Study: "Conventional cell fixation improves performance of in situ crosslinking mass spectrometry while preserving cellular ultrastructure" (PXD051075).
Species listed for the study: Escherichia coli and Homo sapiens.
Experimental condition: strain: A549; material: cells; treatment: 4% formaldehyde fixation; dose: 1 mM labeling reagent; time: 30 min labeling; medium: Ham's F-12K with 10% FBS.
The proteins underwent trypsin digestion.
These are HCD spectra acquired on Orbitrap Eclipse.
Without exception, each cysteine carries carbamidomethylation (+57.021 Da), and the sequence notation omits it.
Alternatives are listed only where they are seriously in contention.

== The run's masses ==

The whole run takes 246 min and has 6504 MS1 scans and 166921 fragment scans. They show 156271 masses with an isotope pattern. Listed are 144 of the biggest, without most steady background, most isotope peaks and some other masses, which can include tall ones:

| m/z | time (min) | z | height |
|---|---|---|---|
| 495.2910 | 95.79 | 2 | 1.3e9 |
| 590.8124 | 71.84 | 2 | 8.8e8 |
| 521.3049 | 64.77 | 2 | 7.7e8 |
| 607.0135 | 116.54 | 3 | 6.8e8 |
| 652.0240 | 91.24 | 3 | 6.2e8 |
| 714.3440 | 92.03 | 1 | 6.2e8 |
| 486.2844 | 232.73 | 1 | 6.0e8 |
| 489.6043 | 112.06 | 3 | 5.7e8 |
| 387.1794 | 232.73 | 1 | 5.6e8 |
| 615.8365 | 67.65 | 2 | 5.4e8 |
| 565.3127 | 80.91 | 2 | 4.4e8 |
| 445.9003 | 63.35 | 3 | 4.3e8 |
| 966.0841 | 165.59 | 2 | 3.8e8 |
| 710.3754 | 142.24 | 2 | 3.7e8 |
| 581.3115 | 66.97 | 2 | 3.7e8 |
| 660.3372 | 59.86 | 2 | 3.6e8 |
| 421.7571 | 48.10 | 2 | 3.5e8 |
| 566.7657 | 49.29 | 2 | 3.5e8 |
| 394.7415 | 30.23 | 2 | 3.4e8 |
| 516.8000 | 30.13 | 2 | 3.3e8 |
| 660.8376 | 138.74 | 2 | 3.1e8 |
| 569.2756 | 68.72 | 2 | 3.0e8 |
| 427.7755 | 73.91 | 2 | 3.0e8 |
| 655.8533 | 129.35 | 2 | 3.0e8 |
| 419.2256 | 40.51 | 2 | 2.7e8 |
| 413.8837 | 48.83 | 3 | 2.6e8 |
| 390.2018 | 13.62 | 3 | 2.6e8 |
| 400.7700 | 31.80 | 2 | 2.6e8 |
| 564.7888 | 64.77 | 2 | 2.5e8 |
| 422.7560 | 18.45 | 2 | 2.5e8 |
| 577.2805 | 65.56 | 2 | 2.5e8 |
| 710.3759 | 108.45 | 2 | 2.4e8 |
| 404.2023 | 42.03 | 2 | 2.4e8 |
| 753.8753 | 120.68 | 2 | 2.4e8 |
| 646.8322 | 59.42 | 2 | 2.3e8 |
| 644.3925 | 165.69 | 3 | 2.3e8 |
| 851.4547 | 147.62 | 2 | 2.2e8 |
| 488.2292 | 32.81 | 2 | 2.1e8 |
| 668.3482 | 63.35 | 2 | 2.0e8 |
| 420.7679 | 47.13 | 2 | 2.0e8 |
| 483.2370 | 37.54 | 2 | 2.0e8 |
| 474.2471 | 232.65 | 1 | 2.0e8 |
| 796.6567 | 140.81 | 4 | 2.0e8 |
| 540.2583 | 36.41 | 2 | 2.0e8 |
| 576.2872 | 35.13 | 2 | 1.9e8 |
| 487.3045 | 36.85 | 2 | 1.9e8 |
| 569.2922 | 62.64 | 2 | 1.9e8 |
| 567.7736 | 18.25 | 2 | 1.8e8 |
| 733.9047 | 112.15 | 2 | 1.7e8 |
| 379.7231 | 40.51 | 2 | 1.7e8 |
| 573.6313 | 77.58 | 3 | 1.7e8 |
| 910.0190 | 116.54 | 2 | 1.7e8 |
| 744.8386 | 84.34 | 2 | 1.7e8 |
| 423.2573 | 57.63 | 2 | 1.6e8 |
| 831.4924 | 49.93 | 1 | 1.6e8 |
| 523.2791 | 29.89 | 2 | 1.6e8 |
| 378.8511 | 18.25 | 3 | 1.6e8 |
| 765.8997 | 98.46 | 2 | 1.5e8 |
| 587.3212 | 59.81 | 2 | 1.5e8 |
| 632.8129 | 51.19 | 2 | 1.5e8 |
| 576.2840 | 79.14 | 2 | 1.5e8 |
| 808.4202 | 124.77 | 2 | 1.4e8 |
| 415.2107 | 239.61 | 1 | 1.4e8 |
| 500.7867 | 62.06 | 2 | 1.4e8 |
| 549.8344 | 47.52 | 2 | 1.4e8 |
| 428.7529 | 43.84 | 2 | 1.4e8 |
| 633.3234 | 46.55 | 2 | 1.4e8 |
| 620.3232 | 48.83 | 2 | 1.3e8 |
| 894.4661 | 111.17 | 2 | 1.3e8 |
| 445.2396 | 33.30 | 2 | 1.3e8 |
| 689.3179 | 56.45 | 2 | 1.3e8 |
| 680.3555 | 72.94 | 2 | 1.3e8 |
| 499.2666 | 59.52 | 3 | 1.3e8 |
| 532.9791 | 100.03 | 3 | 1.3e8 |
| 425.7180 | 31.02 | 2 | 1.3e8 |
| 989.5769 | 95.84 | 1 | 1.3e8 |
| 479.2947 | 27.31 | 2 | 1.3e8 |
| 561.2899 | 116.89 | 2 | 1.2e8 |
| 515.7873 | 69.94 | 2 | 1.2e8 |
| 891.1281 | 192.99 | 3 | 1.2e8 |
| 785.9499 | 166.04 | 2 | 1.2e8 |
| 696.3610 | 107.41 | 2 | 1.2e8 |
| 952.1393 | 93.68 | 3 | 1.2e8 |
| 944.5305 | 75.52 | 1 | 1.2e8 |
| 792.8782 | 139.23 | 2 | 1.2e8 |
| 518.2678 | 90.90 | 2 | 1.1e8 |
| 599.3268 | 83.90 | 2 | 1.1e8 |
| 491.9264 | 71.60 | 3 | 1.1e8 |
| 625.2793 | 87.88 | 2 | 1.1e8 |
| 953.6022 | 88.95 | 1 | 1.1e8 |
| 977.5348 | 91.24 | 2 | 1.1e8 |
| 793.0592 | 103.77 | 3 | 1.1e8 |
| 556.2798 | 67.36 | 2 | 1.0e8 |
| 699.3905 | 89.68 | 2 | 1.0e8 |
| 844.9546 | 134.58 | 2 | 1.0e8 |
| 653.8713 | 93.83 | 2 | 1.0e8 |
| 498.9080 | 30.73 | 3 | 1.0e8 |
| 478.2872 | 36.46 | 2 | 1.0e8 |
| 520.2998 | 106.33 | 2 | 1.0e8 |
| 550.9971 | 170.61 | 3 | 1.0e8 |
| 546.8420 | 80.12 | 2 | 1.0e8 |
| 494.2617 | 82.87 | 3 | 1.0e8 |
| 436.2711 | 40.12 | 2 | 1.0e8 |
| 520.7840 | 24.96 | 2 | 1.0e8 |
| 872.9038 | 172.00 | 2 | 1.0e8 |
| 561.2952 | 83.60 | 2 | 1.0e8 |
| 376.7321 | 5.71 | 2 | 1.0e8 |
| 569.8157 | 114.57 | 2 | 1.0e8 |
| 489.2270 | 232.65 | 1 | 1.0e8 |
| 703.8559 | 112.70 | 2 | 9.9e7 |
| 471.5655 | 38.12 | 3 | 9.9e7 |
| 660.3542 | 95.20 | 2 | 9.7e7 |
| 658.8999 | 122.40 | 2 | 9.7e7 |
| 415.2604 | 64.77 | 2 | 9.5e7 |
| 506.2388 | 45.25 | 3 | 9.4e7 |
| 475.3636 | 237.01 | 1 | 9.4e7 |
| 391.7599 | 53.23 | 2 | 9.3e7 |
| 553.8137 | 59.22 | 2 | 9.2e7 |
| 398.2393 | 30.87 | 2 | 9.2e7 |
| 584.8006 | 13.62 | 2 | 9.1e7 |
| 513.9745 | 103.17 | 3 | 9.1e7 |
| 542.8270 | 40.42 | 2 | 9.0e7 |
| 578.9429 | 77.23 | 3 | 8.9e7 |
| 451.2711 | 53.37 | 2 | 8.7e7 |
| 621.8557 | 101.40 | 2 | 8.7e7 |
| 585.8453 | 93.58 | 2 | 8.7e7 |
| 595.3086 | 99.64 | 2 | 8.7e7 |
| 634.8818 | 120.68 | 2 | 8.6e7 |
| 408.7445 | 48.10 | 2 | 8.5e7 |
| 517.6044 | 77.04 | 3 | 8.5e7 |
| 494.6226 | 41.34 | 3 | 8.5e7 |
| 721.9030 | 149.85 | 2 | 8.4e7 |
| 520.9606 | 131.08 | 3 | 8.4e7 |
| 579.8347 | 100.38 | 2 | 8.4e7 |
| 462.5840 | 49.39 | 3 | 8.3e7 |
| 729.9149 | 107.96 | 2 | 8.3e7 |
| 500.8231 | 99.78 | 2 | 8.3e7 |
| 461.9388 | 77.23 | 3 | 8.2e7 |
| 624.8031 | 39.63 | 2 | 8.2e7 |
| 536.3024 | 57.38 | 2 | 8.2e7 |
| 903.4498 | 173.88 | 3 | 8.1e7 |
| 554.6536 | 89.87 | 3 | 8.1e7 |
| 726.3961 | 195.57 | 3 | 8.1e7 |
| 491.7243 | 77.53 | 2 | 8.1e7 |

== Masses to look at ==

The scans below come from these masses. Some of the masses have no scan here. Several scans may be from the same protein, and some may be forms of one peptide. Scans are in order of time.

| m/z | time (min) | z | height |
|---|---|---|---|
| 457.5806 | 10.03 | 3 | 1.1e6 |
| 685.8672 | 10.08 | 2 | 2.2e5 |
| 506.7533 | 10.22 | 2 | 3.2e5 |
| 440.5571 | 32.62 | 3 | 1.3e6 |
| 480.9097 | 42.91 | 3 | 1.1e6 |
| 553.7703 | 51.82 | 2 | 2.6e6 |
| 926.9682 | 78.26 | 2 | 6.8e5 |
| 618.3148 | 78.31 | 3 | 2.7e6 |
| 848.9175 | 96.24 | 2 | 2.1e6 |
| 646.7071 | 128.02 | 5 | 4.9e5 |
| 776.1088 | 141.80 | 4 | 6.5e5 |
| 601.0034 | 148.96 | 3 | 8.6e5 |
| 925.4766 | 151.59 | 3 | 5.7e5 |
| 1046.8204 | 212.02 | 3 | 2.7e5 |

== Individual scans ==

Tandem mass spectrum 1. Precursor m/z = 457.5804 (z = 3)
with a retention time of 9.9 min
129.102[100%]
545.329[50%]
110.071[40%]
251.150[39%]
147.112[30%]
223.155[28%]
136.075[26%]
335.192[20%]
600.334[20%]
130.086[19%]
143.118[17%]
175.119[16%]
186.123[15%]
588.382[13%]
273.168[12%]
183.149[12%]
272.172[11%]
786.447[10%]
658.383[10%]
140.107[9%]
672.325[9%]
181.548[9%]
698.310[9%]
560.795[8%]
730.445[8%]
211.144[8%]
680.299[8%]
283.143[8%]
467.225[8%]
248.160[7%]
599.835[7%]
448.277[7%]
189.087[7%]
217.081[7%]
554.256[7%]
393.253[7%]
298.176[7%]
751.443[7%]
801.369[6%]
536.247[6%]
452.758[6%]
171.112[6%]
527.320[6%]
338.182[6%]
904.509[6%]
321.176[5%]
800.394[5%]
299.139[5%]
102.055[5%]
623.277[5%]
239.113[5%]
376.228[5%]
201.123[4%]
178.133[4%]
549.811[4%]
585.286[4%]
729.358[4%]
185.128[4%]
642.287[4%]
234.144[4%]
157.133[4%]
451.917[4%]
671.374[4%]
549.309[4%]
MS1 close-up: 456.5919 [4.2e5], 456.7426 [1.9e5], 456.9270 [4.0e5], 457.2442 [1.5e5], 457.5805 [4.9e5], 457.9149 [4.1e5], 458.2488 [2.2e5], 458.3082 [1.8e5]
Top hit: HLSESSGKPLSTK
How sure: near certain, 99%
Source protein: Mitotic interactor and substrate of PLK1 (MISP, Q8IVT2)
Fragment ions: 102.055 -> E immonium | 110.071 -> H immonium | 129.102 -> y1-H2O | 130.086 -> y1-NH3 | 147.112 -> y1 | 183.149 -> PL-CO internal | 186.123 -> GK internal | 189.087 -> ST internal | 201.123 -> LS internal | 211.144 -> PL internal | 217.081 -> SE internal | 223.155 -> a2 | 248.160 -> y2 | 251.150 -> b2 | 273.168 -> y5(2+) | 298.176 -> PLS internal | 335.192 -> y3 | 338.182 -> b3 | 448.277 -> y4 | 452.758 -> y9(2+) | 467.225 -> b4 | 527.320 -> y5-H2O | 536.247 -> b5-H2O | 545.329 -> y5 | 554.256 -> b5 | 560.795 -> y11(2+) | 623.277 -> b6-H2O | 680.299 -> b7-H2O | 698.310 -> b7 | 730.445 -> y7 | 904.509 -> y9

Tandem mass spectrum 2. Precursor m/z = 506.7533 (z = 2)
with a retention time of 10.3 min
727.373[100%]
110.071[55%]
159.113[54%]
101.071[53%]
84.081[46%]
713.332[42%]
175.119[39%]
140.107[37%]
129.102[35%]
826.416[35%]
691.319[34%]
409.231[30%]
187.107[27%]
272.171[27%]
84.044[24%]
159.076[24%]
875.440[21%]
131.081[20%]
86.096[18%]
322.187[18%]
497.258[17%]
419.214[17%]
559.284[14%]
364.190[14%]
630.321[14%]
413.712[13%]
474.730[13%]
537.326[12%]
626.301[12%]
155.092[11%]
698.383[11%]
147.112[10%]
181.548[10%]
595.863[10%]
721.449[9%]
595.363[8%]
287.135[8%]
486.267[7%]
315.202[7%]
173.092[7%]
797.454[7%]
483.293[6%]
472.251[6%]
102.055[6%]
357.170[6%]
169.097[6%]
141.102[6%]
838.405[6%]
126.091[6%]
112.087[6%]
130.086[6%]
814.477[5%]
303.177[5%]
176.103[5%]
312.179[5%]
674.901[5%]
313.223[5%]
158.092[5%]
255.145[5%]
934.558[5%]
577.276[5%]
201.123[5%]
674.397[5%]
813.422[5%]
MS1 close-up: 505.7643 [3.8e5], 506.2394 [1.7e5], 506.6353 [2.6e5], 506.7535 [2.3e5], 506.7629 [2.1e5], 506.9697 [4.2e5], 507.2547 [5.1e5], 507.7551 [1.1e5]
Top hit: HK(prop)NAMAER
How sure: likely, 75%
Source protein: Mitotic interactor and substrate of PLK1 (MISP, Q8IVT2), if the peptide is right
Fragment ions: 84.044 -> E-H2O immonium | 102.055 -> E immonium | 110.071 -> H immonium | 112.087 -> R-NH3 immonium | 158.092 -> y1-NH3 | 175.119 -> y1 | 287.135 -> y2-NH3 | 322.187 -> b2 | 577.276 -> y5 | 691.319 -> y6 | 875.440 -> y7

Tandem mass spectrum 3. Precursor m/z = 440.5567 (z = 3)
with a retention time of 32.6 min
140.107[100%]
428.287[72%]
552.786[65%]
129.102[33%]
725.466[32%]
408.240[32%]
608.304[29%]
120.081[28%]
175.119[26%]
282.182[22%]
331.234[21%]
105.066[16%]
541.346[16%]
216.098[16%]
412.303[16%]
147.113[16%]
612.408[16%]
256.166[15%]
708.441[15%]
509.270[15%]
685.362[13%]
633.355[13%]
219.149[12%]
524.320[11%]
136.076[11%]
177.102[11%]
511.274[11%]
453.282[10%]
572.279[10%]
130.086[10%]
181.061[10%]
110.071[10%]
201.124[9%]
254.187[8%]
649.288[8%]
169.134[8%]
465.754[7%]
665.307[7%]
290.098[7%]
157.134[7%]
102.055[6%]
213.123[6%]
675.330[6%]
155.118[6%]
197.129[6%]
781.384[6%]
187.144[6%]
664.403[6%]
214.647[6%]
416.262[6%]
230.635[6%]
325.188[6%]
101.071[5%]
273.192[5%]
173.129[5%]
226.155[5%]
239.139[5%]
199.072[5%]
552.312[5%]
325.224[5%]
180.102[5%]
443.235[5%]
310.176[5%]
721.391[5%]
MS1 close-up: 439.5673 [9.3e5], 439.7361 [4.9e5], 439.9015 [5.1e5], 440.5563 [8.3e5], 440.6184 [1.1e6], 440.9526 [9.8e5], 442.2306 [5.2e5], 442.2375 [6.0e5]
Top hit: SQSSDLLERER
How sure: near certain, 99%
Source protein: Mitotic interactor and substrate of PLK1 (MISP, Q8IVT2)
Fragment ions: 101.071 -> Q immonium | 102.055 -> E immonium | 175.119 -> y1 | 199.072 -> b2-NH3 | 216.098 -> b2 | 230.635 -> y3(2+) | 290.098 -> SSD internal | 408.240 -> y6(2+) | 443.235 -> y3-NH3 | 465.754 -> y7(2+) | 509.270 -> y8(2+) | 552.786 -> y9(2+) | 572.279 -> y4-NH3 | 608.304 -> y10-NH3(2+) | 685.362 -> y5-NH3

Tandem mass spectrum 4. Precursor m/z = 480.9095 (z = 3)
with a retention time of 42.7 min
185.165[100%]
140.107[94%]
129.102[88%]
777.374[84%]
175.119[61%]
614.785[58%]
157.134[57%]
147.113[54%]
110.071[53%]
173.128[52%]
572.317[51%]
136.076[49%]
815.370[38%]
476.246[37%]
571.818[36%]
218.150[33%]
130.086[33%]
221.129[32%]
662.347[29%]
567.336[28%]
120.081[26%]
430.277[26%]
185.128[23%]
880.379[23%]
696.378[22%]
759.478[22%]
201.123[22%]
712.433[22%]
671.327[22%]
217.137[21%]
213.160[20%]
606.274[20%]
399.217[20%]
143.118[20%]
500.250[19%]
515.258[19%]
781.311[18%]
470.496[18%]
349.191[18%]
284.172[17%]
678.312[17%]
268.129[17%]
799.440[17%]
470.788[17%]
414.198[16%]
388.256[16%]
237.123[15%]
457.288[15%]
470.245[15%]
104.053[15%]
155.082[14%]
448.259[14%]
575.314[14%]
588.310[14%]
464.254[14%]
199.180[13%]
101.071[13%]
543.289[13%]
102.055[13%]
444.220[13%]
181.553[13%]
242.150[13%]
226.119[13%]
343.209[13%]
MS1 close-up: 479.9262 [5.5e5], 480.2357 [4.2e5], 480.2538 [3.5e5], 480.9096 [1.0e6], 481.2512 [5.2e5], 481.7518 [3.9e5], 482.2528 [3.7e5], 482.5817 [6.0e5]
Top hit: VINDK(prop)HDDVMAK
How sure: very likely, 90%
Source protein: 26S proteasome non-ATPase regulatory subunit 1 (PSMD1, Q99460)
Fragment ions: 104.053 -> M immonium | 110.071 -> H immonium | 129.102 -> y1-H2O | 130.086 -> y1-NH3 | 147.113 -> y1 | 185.165 -> a2 | 201.123 -> y2-NH3 | 213.160 -> b2 | 218.150 -> y2 | 349.191 -> y3 | 414.198 -> NDK(prop) internal | 448.259 -> y4 | 500.250 -> y8(2+) | 606.274 -> y10-NH3(2+) | 614.785 -> y10(2+) | 671.327 -> y11(2+) | 678.312 -> y6 | 815.370 -> y7

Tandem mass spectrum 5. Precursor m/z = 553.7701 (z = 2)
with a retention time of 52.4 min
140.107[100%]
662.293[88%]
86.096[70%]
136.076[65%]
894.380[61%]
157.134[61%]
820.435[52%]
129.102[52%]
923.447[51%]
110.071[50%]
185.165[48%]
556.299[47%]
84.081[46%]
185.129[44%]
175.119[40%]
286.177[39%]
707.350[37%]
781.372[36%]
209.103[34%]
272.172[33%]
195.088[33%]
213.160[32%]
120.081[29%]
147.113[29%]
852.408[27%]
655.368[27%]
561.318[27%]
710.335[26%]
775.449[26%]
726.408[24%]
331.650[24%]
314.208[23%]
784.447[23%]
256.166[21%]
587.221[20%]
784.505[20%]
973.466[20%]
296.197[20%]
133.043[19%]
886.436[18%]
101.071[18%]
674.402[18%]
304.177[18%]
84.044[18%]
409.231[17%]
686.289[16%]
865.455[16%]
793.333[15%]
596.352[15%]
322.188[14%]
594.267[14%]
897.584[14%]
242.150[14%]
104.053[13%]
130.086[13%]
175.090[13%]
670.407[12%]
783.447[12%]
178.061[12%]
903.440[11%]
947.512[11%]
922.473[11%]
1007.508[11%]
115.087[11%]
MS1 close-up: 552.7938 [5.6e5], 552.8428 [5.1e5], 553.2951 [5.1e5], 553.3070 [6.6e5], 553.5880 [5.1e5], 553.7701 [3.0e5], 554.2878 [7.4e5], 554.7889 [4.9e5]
Top hit: VLTMPETCR
How sure: near certain, 99%
Source protein: 26S proteasome non-ATPase regulatory subunit 1 (PSMD1, Q99460)
Fragment ions: 84.044 -> E-H2O immonium | 86.096 -> L/I immonium | 104.053 -> M immonium | 133.043 -> C(cam) immonium | 175.119 -> y1 | 185.165 -> a2 | 213.160 -> b2 | 296.197 -> b3-H2O | 314.208 -> b3 | 331.650 -> y5(2+) | 662.293 -> y5 | 793.333 -> y6 | 894.380 -> y7
Likely co-fragmented peptide: ALAAAGYDVEK, 2+, precursor 554.29. Ions: 147.113 -> y1 | 185.129 -> b2 | 256.166 -> b3 | 710.335 -> y6 | 781.372 -> y7 | 852.408 -> y8 | 923.447 -> y9

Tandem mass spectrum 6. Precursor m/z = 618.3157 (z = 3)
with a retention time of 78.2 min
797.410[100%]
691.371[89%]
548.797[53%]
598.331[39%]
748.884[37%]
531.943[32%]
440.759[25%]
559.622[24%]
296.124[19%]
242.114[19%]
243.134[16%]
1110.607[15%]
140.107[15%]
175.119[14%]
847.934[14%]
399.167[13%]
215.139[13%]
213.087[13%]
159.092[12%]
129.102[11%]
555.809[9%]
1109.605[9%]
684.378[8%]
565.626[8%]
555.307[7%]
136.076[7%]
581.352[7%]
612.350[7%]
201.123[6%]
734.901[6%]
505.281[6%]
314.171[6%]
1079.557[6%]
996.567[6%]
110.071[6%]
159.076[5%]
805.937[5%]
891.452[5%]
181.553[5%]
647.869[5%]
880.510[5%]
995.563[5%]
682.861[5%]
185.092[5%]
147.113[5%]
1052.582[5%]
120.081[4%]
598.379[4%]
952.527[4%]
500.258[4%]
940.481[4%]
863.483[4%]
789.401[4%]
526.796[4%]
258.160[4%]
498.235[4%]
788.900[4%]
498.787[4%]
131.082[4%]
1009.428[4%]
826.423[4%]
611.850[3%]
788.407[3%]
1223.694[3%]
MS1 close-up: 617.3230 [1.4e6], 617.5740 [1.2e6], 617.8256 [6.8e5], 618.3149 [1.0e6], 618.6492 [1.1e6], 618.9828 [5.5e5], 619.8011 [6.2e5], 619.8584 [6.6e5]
Top hit: ASTPDWVSEGPQPGLRR
How sure: near certain, 99%
Source protein: Mitotic interactor and substrate of PLK1 (MISP, Q8IVT2)
Fragment ions: 131.082 -> a2 | 159.076 -> b2 | 159.092 -> W immonium | 175.119 -> y1 | 185.092 -> PD-CO internal | 213.087 -> PD internal | 242.114 -> b3-H2O | 399.167 -> PDW internal | 440.759 -> y8(2+) | 498.235 -> PDWV internal | 505.281 -> y9(2+) | 531.943 -> y14(3+) | 548.797 -> y10(2+) | 565.626 -> y15(3+) | 581.352 -> y5-NH3 | 598.331 -> y11(2+) | 598.379 -> y5 | 682.861 -> y12-NH3(2+) | 691.371 -> y12(2+) | 748.884 -> y13(2+) | 788.407 -> y14-H2O(2+) | 788.900 -> y14-NH3(2+) | 789.401 -> y14-NH3(2+) M+1 | 797.410 -> y14(2+) | 847.934 -> y15(2+) | 863.483 -> y8-NH3 | 880.510 -> y8 | 891.452 -> y16(2+) | 1079.557 -> y10-NH3

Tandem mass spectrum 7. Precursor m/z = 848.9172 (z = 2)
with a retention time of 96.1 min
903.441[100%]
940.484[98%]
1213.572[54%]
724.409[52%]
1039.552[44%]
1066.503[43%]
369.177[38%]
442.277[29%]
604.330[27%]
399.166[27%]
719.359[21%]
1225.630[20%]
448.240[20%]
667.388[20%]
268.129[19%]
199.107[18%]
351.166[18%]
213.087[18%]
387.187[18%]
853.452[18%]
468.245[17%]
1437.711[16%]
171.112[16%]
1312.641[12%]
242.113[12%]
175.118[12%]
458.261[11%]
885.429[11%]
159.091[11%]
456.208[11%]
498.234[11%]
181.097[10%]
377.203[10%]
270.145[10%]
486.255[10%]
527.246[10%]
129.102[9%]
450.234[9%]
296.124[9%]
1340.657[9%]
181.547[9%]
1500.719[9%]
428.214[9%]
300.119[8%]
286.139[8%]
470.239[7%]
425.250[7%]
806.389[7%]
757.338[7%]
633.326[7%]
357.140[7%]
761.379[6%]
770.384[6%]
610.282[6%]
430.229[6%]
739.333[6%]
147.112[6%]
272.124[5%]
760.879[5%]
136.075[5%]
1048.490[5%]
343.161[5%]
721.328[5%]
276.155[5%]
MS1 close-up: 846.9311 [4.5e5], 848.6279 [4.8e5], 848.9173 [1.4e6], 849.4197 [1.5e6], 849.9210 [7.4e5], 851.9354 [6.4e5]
Compared with scan 6, the neutral mass is about 156.11 Da lighter. Shared peaks include that scan's y1. Shifted by that mass, divided by the ion's charge: that scan's y5 to 442.277 (y4 here), y8 to 724.409 (y7 here), y14(2+) to 719.359 (y13(2+) here).
Top hit: ASTPDWVSEGPQPGLR
How sure: near certain, 99%
Source protein: Mitotic interactor and substrate of PLK1 (MISP, Q8IVT2)
Fragment ions: 159.091 -> W immonium | 175.118 -> y1 | 242.113 -> b3-H2O | 268.129 -> STP-H2O internal | 286.139 -> STP internal | 399.166 -> PDW internal | 425.250 -> y4-NH3 | 442.277 -> y4 | 498.234 -> PDWV internal | 667.388 -> y6 | 719.359 -> y13(2+) | 724.409 -> y7 | 739.333 -> b7-H2O | 760.879 -> y14-H2O(2+) | 761.379 -> y14-H2O(2+) M+1 | 853.452 -> y8 | 940.484 -> y9 | 1039.552 -> y10 | 1225.630 -> y11 | 1340.657 -> y12 | 1437.711 -> y13

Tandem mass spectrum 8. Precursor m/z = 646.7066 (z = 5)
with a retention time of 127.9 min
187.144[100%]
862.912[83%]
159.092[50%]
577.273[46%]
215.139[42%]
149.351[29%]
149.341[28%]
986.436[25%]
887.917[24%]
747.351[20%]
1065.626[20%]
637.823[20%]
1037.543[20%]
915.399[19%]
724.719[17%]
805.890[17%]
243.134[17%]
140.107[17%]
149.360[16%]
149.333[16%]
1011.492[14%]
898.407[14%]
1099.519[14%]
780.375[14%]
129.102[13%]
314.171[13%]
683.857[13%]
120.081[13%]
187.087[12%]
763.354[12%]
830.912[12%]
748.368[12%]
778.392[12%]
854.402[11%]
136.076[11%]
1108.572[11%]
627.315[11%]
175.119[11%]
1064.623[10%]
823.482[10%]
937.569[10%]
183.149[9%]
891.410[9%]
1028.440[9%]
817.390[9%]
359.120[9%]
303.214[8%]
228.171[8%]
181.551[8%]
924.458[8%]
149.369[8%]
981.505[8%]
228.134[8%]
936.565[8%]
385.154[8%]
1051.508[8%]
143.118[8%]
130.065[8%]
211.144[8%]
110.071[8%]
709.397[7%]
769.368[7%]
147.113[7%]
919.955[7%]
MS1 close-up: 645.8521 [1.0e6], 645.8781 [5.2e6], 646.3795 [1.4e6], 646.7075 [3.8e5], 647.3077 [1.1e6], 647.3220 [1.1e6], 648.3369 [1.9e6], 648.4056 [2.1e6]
Top hit: GHEGPVWQVAWAHPMYGNILASCSYDRK
How sure: very likely, 90%
Source protein: Protein SEC13 homolog (SEC13, P55735)
Fragment ions: 110.071 -> H immonium | 129.102 -> y1-H2O | 136.076 -> Y immonium | 147.113 -> y1 | 159.092 -> W immonium | 303.214 -> y2 | 577.273 -> b6 | 747.351 -> y19(3+) | 763.354 -> b7 | 780.375 -> y20(3+) | 887.917 -> y15(2+) | 891.410 -> b8 | 915.399 -> y7 | 986.436 -> y8 | 1099.519 -> y9

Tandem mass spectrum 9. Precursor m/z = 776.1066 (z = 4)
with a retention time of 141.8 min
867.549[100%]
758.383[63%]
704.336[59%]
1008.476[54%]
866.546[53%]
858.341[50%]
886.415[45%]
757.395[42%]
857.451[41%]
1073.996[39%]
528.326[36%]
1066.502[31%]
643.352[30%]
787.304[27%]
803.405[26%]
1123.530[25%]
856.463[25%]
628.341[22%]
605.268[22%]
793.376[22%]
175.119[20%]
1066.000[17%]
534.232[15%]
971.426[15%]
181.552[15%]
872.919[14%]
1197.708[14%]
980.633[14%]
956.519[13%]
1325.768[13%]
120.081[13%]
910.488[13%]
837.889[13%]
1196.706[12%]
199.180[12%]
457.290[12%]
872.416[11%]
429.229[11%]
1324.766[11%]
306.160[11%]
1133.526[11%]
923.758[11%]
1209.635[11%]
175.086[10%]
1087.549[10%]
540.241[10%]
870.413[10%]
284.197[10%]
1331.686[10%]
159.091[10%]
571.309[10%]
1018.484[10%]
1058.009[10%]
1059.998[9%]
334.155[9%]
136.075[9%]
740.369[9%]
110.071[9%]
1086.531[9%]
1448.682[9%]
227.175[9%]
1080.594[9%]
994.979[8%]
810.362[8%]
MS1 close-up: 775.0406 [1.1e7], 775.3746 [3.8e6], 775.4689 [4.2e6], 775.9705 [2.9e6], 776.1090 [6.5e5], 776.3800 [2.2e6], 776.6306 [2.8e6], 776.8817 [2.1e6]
Compared with scan 8, the neutral mass is about 128.10 Da lighter. Moved by the same mass: that scan's y2 to 175.119 (y1 here), y7 to 787.304 (y6 here), y8 to 858.341 (y7 here), y9 to 971.426 (y8 here).
Top hit: GHEGPVWQVAWAHPMYGNILASCSYDR
How sure: toss-up, 60%
Source protein: Protein SEC13 homolog (SEC13, P55735), if the peptide is right
Fragment ions: 110.071 -> H immonium | 136.075 -> Y immonium | 159.091 -> W immonium | 175.119 -> y1 | 540.241 -> y4 | 787.304 -> y6 | 858.341 -> y7 | 971.426 -> y8 | 1066.000 -> b19(2+) | 1066.502 -> y9-H2O

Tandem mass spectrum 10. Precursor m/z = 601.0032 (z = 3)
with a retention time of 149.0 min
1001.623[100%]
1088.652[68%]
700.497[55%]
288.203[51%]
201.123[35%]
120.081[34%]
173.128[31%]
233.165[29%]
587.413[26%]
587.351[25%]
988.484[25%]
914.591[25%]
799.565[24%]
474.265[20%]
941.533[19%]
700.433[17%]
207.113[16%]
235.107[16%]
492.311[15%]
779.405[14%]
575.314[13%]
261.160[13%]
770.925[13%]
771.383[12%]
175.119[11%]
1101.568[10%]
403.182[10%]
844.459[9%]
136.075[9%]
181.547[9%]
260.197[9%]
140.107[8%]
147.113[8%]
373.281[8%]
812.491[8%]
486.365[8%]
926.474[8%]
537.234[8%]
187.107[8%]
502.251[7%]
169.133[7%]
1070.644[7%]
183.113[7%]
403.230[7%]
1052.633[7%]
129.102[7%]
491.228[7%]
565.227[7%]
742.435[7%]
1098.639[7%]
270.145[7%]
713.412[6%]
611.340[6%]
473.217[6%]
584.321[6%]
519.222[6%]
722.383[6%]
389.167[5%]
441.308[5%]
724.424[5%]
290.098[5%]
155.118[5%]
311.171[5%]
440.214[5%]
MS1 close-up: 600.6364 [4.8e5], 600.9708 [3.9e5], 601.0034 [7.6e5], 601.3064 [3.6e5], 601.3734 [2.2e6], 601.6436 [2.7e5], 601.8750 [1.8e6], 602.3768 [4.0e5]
Top hit: IFDVRN(deam)GGQILIADLR
How sure: very likely, 90%
Source protein: Protein SEC13 homolog (SEC13, P55735)
Fragment ions: 120.081 -> F immonium | 175.119 -> y1 | 233.165 -> a2 | 261.160 -> b2 | 288.203 -> y2 | 403.230 -> y3 | 474.265 -> y4 | 587.351 -> y5 | 700.433 -> y6 | 713.412 -> y13(2+) | 770.925 -> y14(2+) | 844.459 -> y15(2+) | 988.484 -> b9 | 1101.568 -> b10

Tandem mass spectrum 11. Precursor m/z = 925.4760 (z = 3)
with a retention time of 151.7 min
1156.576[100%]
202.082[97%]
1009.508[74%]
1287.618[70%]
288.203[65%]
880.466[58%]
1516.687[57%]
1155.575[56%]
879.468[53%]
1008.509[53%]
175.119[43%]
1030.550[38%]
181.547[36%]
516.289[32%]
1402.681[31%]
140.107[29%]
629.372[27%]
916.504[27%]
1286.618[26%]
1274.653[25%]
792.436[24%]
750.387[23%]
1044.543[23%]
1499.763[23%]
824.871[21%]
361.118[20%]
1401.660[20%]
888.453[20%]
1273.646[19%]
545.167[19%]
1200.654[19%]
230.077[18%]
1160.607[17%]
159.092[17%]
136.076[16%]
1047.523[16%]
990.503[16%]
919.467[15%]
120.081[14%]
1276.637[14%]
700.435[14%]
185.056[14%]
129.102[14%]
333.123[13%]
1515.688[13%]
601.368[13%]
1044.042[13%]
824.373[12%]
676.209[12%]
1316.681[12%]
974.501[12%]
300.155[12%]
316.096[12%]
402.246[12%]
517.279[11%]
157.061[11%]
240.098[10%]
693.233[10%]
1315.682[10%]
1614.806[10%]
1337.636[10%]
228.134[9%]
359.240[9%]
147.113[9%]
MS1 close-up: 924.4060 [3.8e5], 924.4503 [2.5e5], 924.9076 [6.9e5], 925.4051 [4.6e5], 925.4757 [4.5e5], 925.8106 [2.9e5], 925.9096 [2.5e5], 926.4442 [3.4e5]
Top hit: KK(prop)EQWYAGINPSDGINSEVLEAIR picked at isotope +1
How sure: toss-up, 60%
Lower-ranked matches: K(prop)KEQWYAGINPSDGINSEVLEAIR picked at isotope +1 [long shot, 15%]
Source protein: Mitotic interactor and substrate of PLK1 (MISP, Q8IVT2), if the peptide is right
Fragment ions for the first candidate: 136.076 -> Y immonium | 159.092 -> W immonium | 175.119 -> y1 | 288.203 -> y2 | 359.240 -> y3 | 601.368 -> y5 | 700.435 -> y6 | 750.387 -> y14(2+) | 916.504 -> y8 | 919.467 -> b6 | 990.503 -> b7 | 1009.508 -> y19(2+) | 1030.550 -> y9 | 1047.523 -> b8 | 1160.607 -> b9 | 1200.654 -> y11 | 1274.653 -> b10 | 1315.682 -> y12 | 1316.681 -> y12 M+1 | 1499.763 -> y14

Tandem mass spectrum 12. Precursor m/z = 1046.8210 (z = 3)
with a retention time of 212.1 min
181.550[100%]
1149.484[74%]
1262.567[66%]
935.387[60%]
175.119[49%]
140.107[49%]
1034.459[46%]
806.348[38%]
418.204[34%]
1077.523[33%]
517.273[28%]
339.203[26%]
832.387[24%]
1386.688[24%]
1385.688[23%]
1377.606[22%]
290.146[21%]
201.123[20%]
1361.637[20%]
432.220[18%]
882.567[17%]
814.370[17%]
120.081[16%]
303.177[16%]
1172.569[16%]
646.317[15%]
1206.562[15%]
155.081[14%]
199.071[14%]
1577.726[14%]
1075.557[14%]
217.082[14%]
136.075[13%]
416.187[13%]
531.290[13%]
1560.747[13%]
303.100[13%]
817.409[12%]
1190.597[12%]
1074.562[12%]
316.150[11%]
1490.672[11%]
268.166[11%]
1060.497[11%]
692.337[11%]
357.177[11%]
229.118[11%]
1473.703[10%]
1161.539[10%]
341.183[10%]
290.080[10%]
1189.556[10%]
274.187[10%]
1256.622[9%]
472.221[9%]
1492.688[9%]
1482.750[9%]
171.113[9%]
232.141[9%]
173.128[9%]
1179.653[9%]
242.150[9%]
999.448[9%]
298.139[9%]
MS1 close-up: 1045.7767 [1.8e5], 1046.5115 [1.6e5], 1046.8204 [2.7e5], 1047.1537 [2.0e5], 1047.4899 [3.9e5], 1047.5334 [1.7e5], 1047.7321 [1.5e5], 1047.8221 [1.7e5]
Top hit: GTMSLQDVLTDLSAESEVLDVECEVQDR
How sure: near certain, 98%
Source protein: Diacylglycerol lipase-beta (DAGLB, Q8NCG7)
Fragment ions: 173.128 -> SL-CO internal | 175.119 -> y1 | 199.071 -> TD-H2O internal | 201.123 -> SL internal | 217.082 -> TD internal | 229.118 -> DL internal | 242.150 -> LQ internal | 290.080 -> EC internal | 290.146 -> y2 | 298.139 -> DLS-H2O internal | 316.150 -> DLS internal | 357.177 -> LQD internal | 418.204 -> y3 | 472.221 -> b5-H2O | 517.273 -> y4 | 646.317 -> y5 | 806.348 -> y6 | 814.370 -> b8-H2O | 832.387 -> b8 | 935.387 -> y7 | 1034.459 -> y8 | 1149.484 -> y9 | 1161.539 -> b11 | 1256.622 -> b12-H2O | 1262.567 -> y10 | 1490.672 -> y12 | 1577.726 -> y13

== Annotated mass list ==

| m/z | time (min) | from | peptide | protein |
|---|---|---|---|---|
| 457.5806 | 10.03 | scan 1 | HLSESSGKPLSTK | MISP |
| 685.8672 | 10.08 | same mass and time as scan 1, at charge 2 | HLSESSGKPLSTK | MISP |
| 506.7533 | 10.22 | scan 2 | HK(prop)NAMAER (uncertain) | MISP, if the peptide is right |
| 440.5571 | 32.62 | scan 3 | SQSSDLLERER | MISP |
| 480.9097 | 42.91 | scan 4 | VINDK(prop)HDDVMAK | PSMD1 |
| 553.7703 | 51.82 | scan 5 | VLTMPETCR | PSMD1 |
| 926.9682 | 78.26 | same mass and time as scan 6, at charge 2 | ASTPDWVSEGPQPGLRR | MISP |
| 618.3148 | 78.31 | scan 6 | ASTPDWVSEGPQPGLRR | MISP |
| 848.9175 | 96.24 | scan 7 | ASTPDWVSEGPQPGLR | MISP |
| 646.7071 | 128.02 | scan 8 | GHEGPVWQVAWAHPMYGNILASCSYDRK | SEC13 |
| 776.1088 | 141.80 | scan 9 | GHEGPVWQVAWAHPMYGNILASCSYDR (uncertain) | SEC13, if the peptide is right |
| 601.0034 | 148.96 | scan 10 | IFDVRN(deam)GGQILIADLR | SEC13 |
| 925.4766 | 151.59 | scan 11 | KK(prop)EQWYAGINPSDGINSEVLEAIR picked at isotope +1 (uncertain) | MISP, if the peptide is right |
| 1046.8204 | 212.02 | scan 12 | GTMSLQDVLTDLSAESEVLDVECEVQDR | DAGLB |

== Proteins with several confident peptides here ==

- Scans 1, 3, 6 and 7: 4 peptides of Mitotic interactor and substrate of PLK1 (MISP, Q8IVT2). These scans cover residues 375-391, 469-481 and 541-551 of its 679 residues. Scans 2 and 11 may belong here too.
- Scans 4 and 5: 2 peptides of 26S proteasome non-ATPase regulatory subunit 1 (PSMD1, Q99460). These scans cover residues 716-727 and 891-899 of its 953 residues.
- Scans 8 and 10: 2 peptides of Protein SEC13 homolog (SEC13, P55735). These scans cover residues 39-82 of its 322 residues. Scan 9 may belong here too.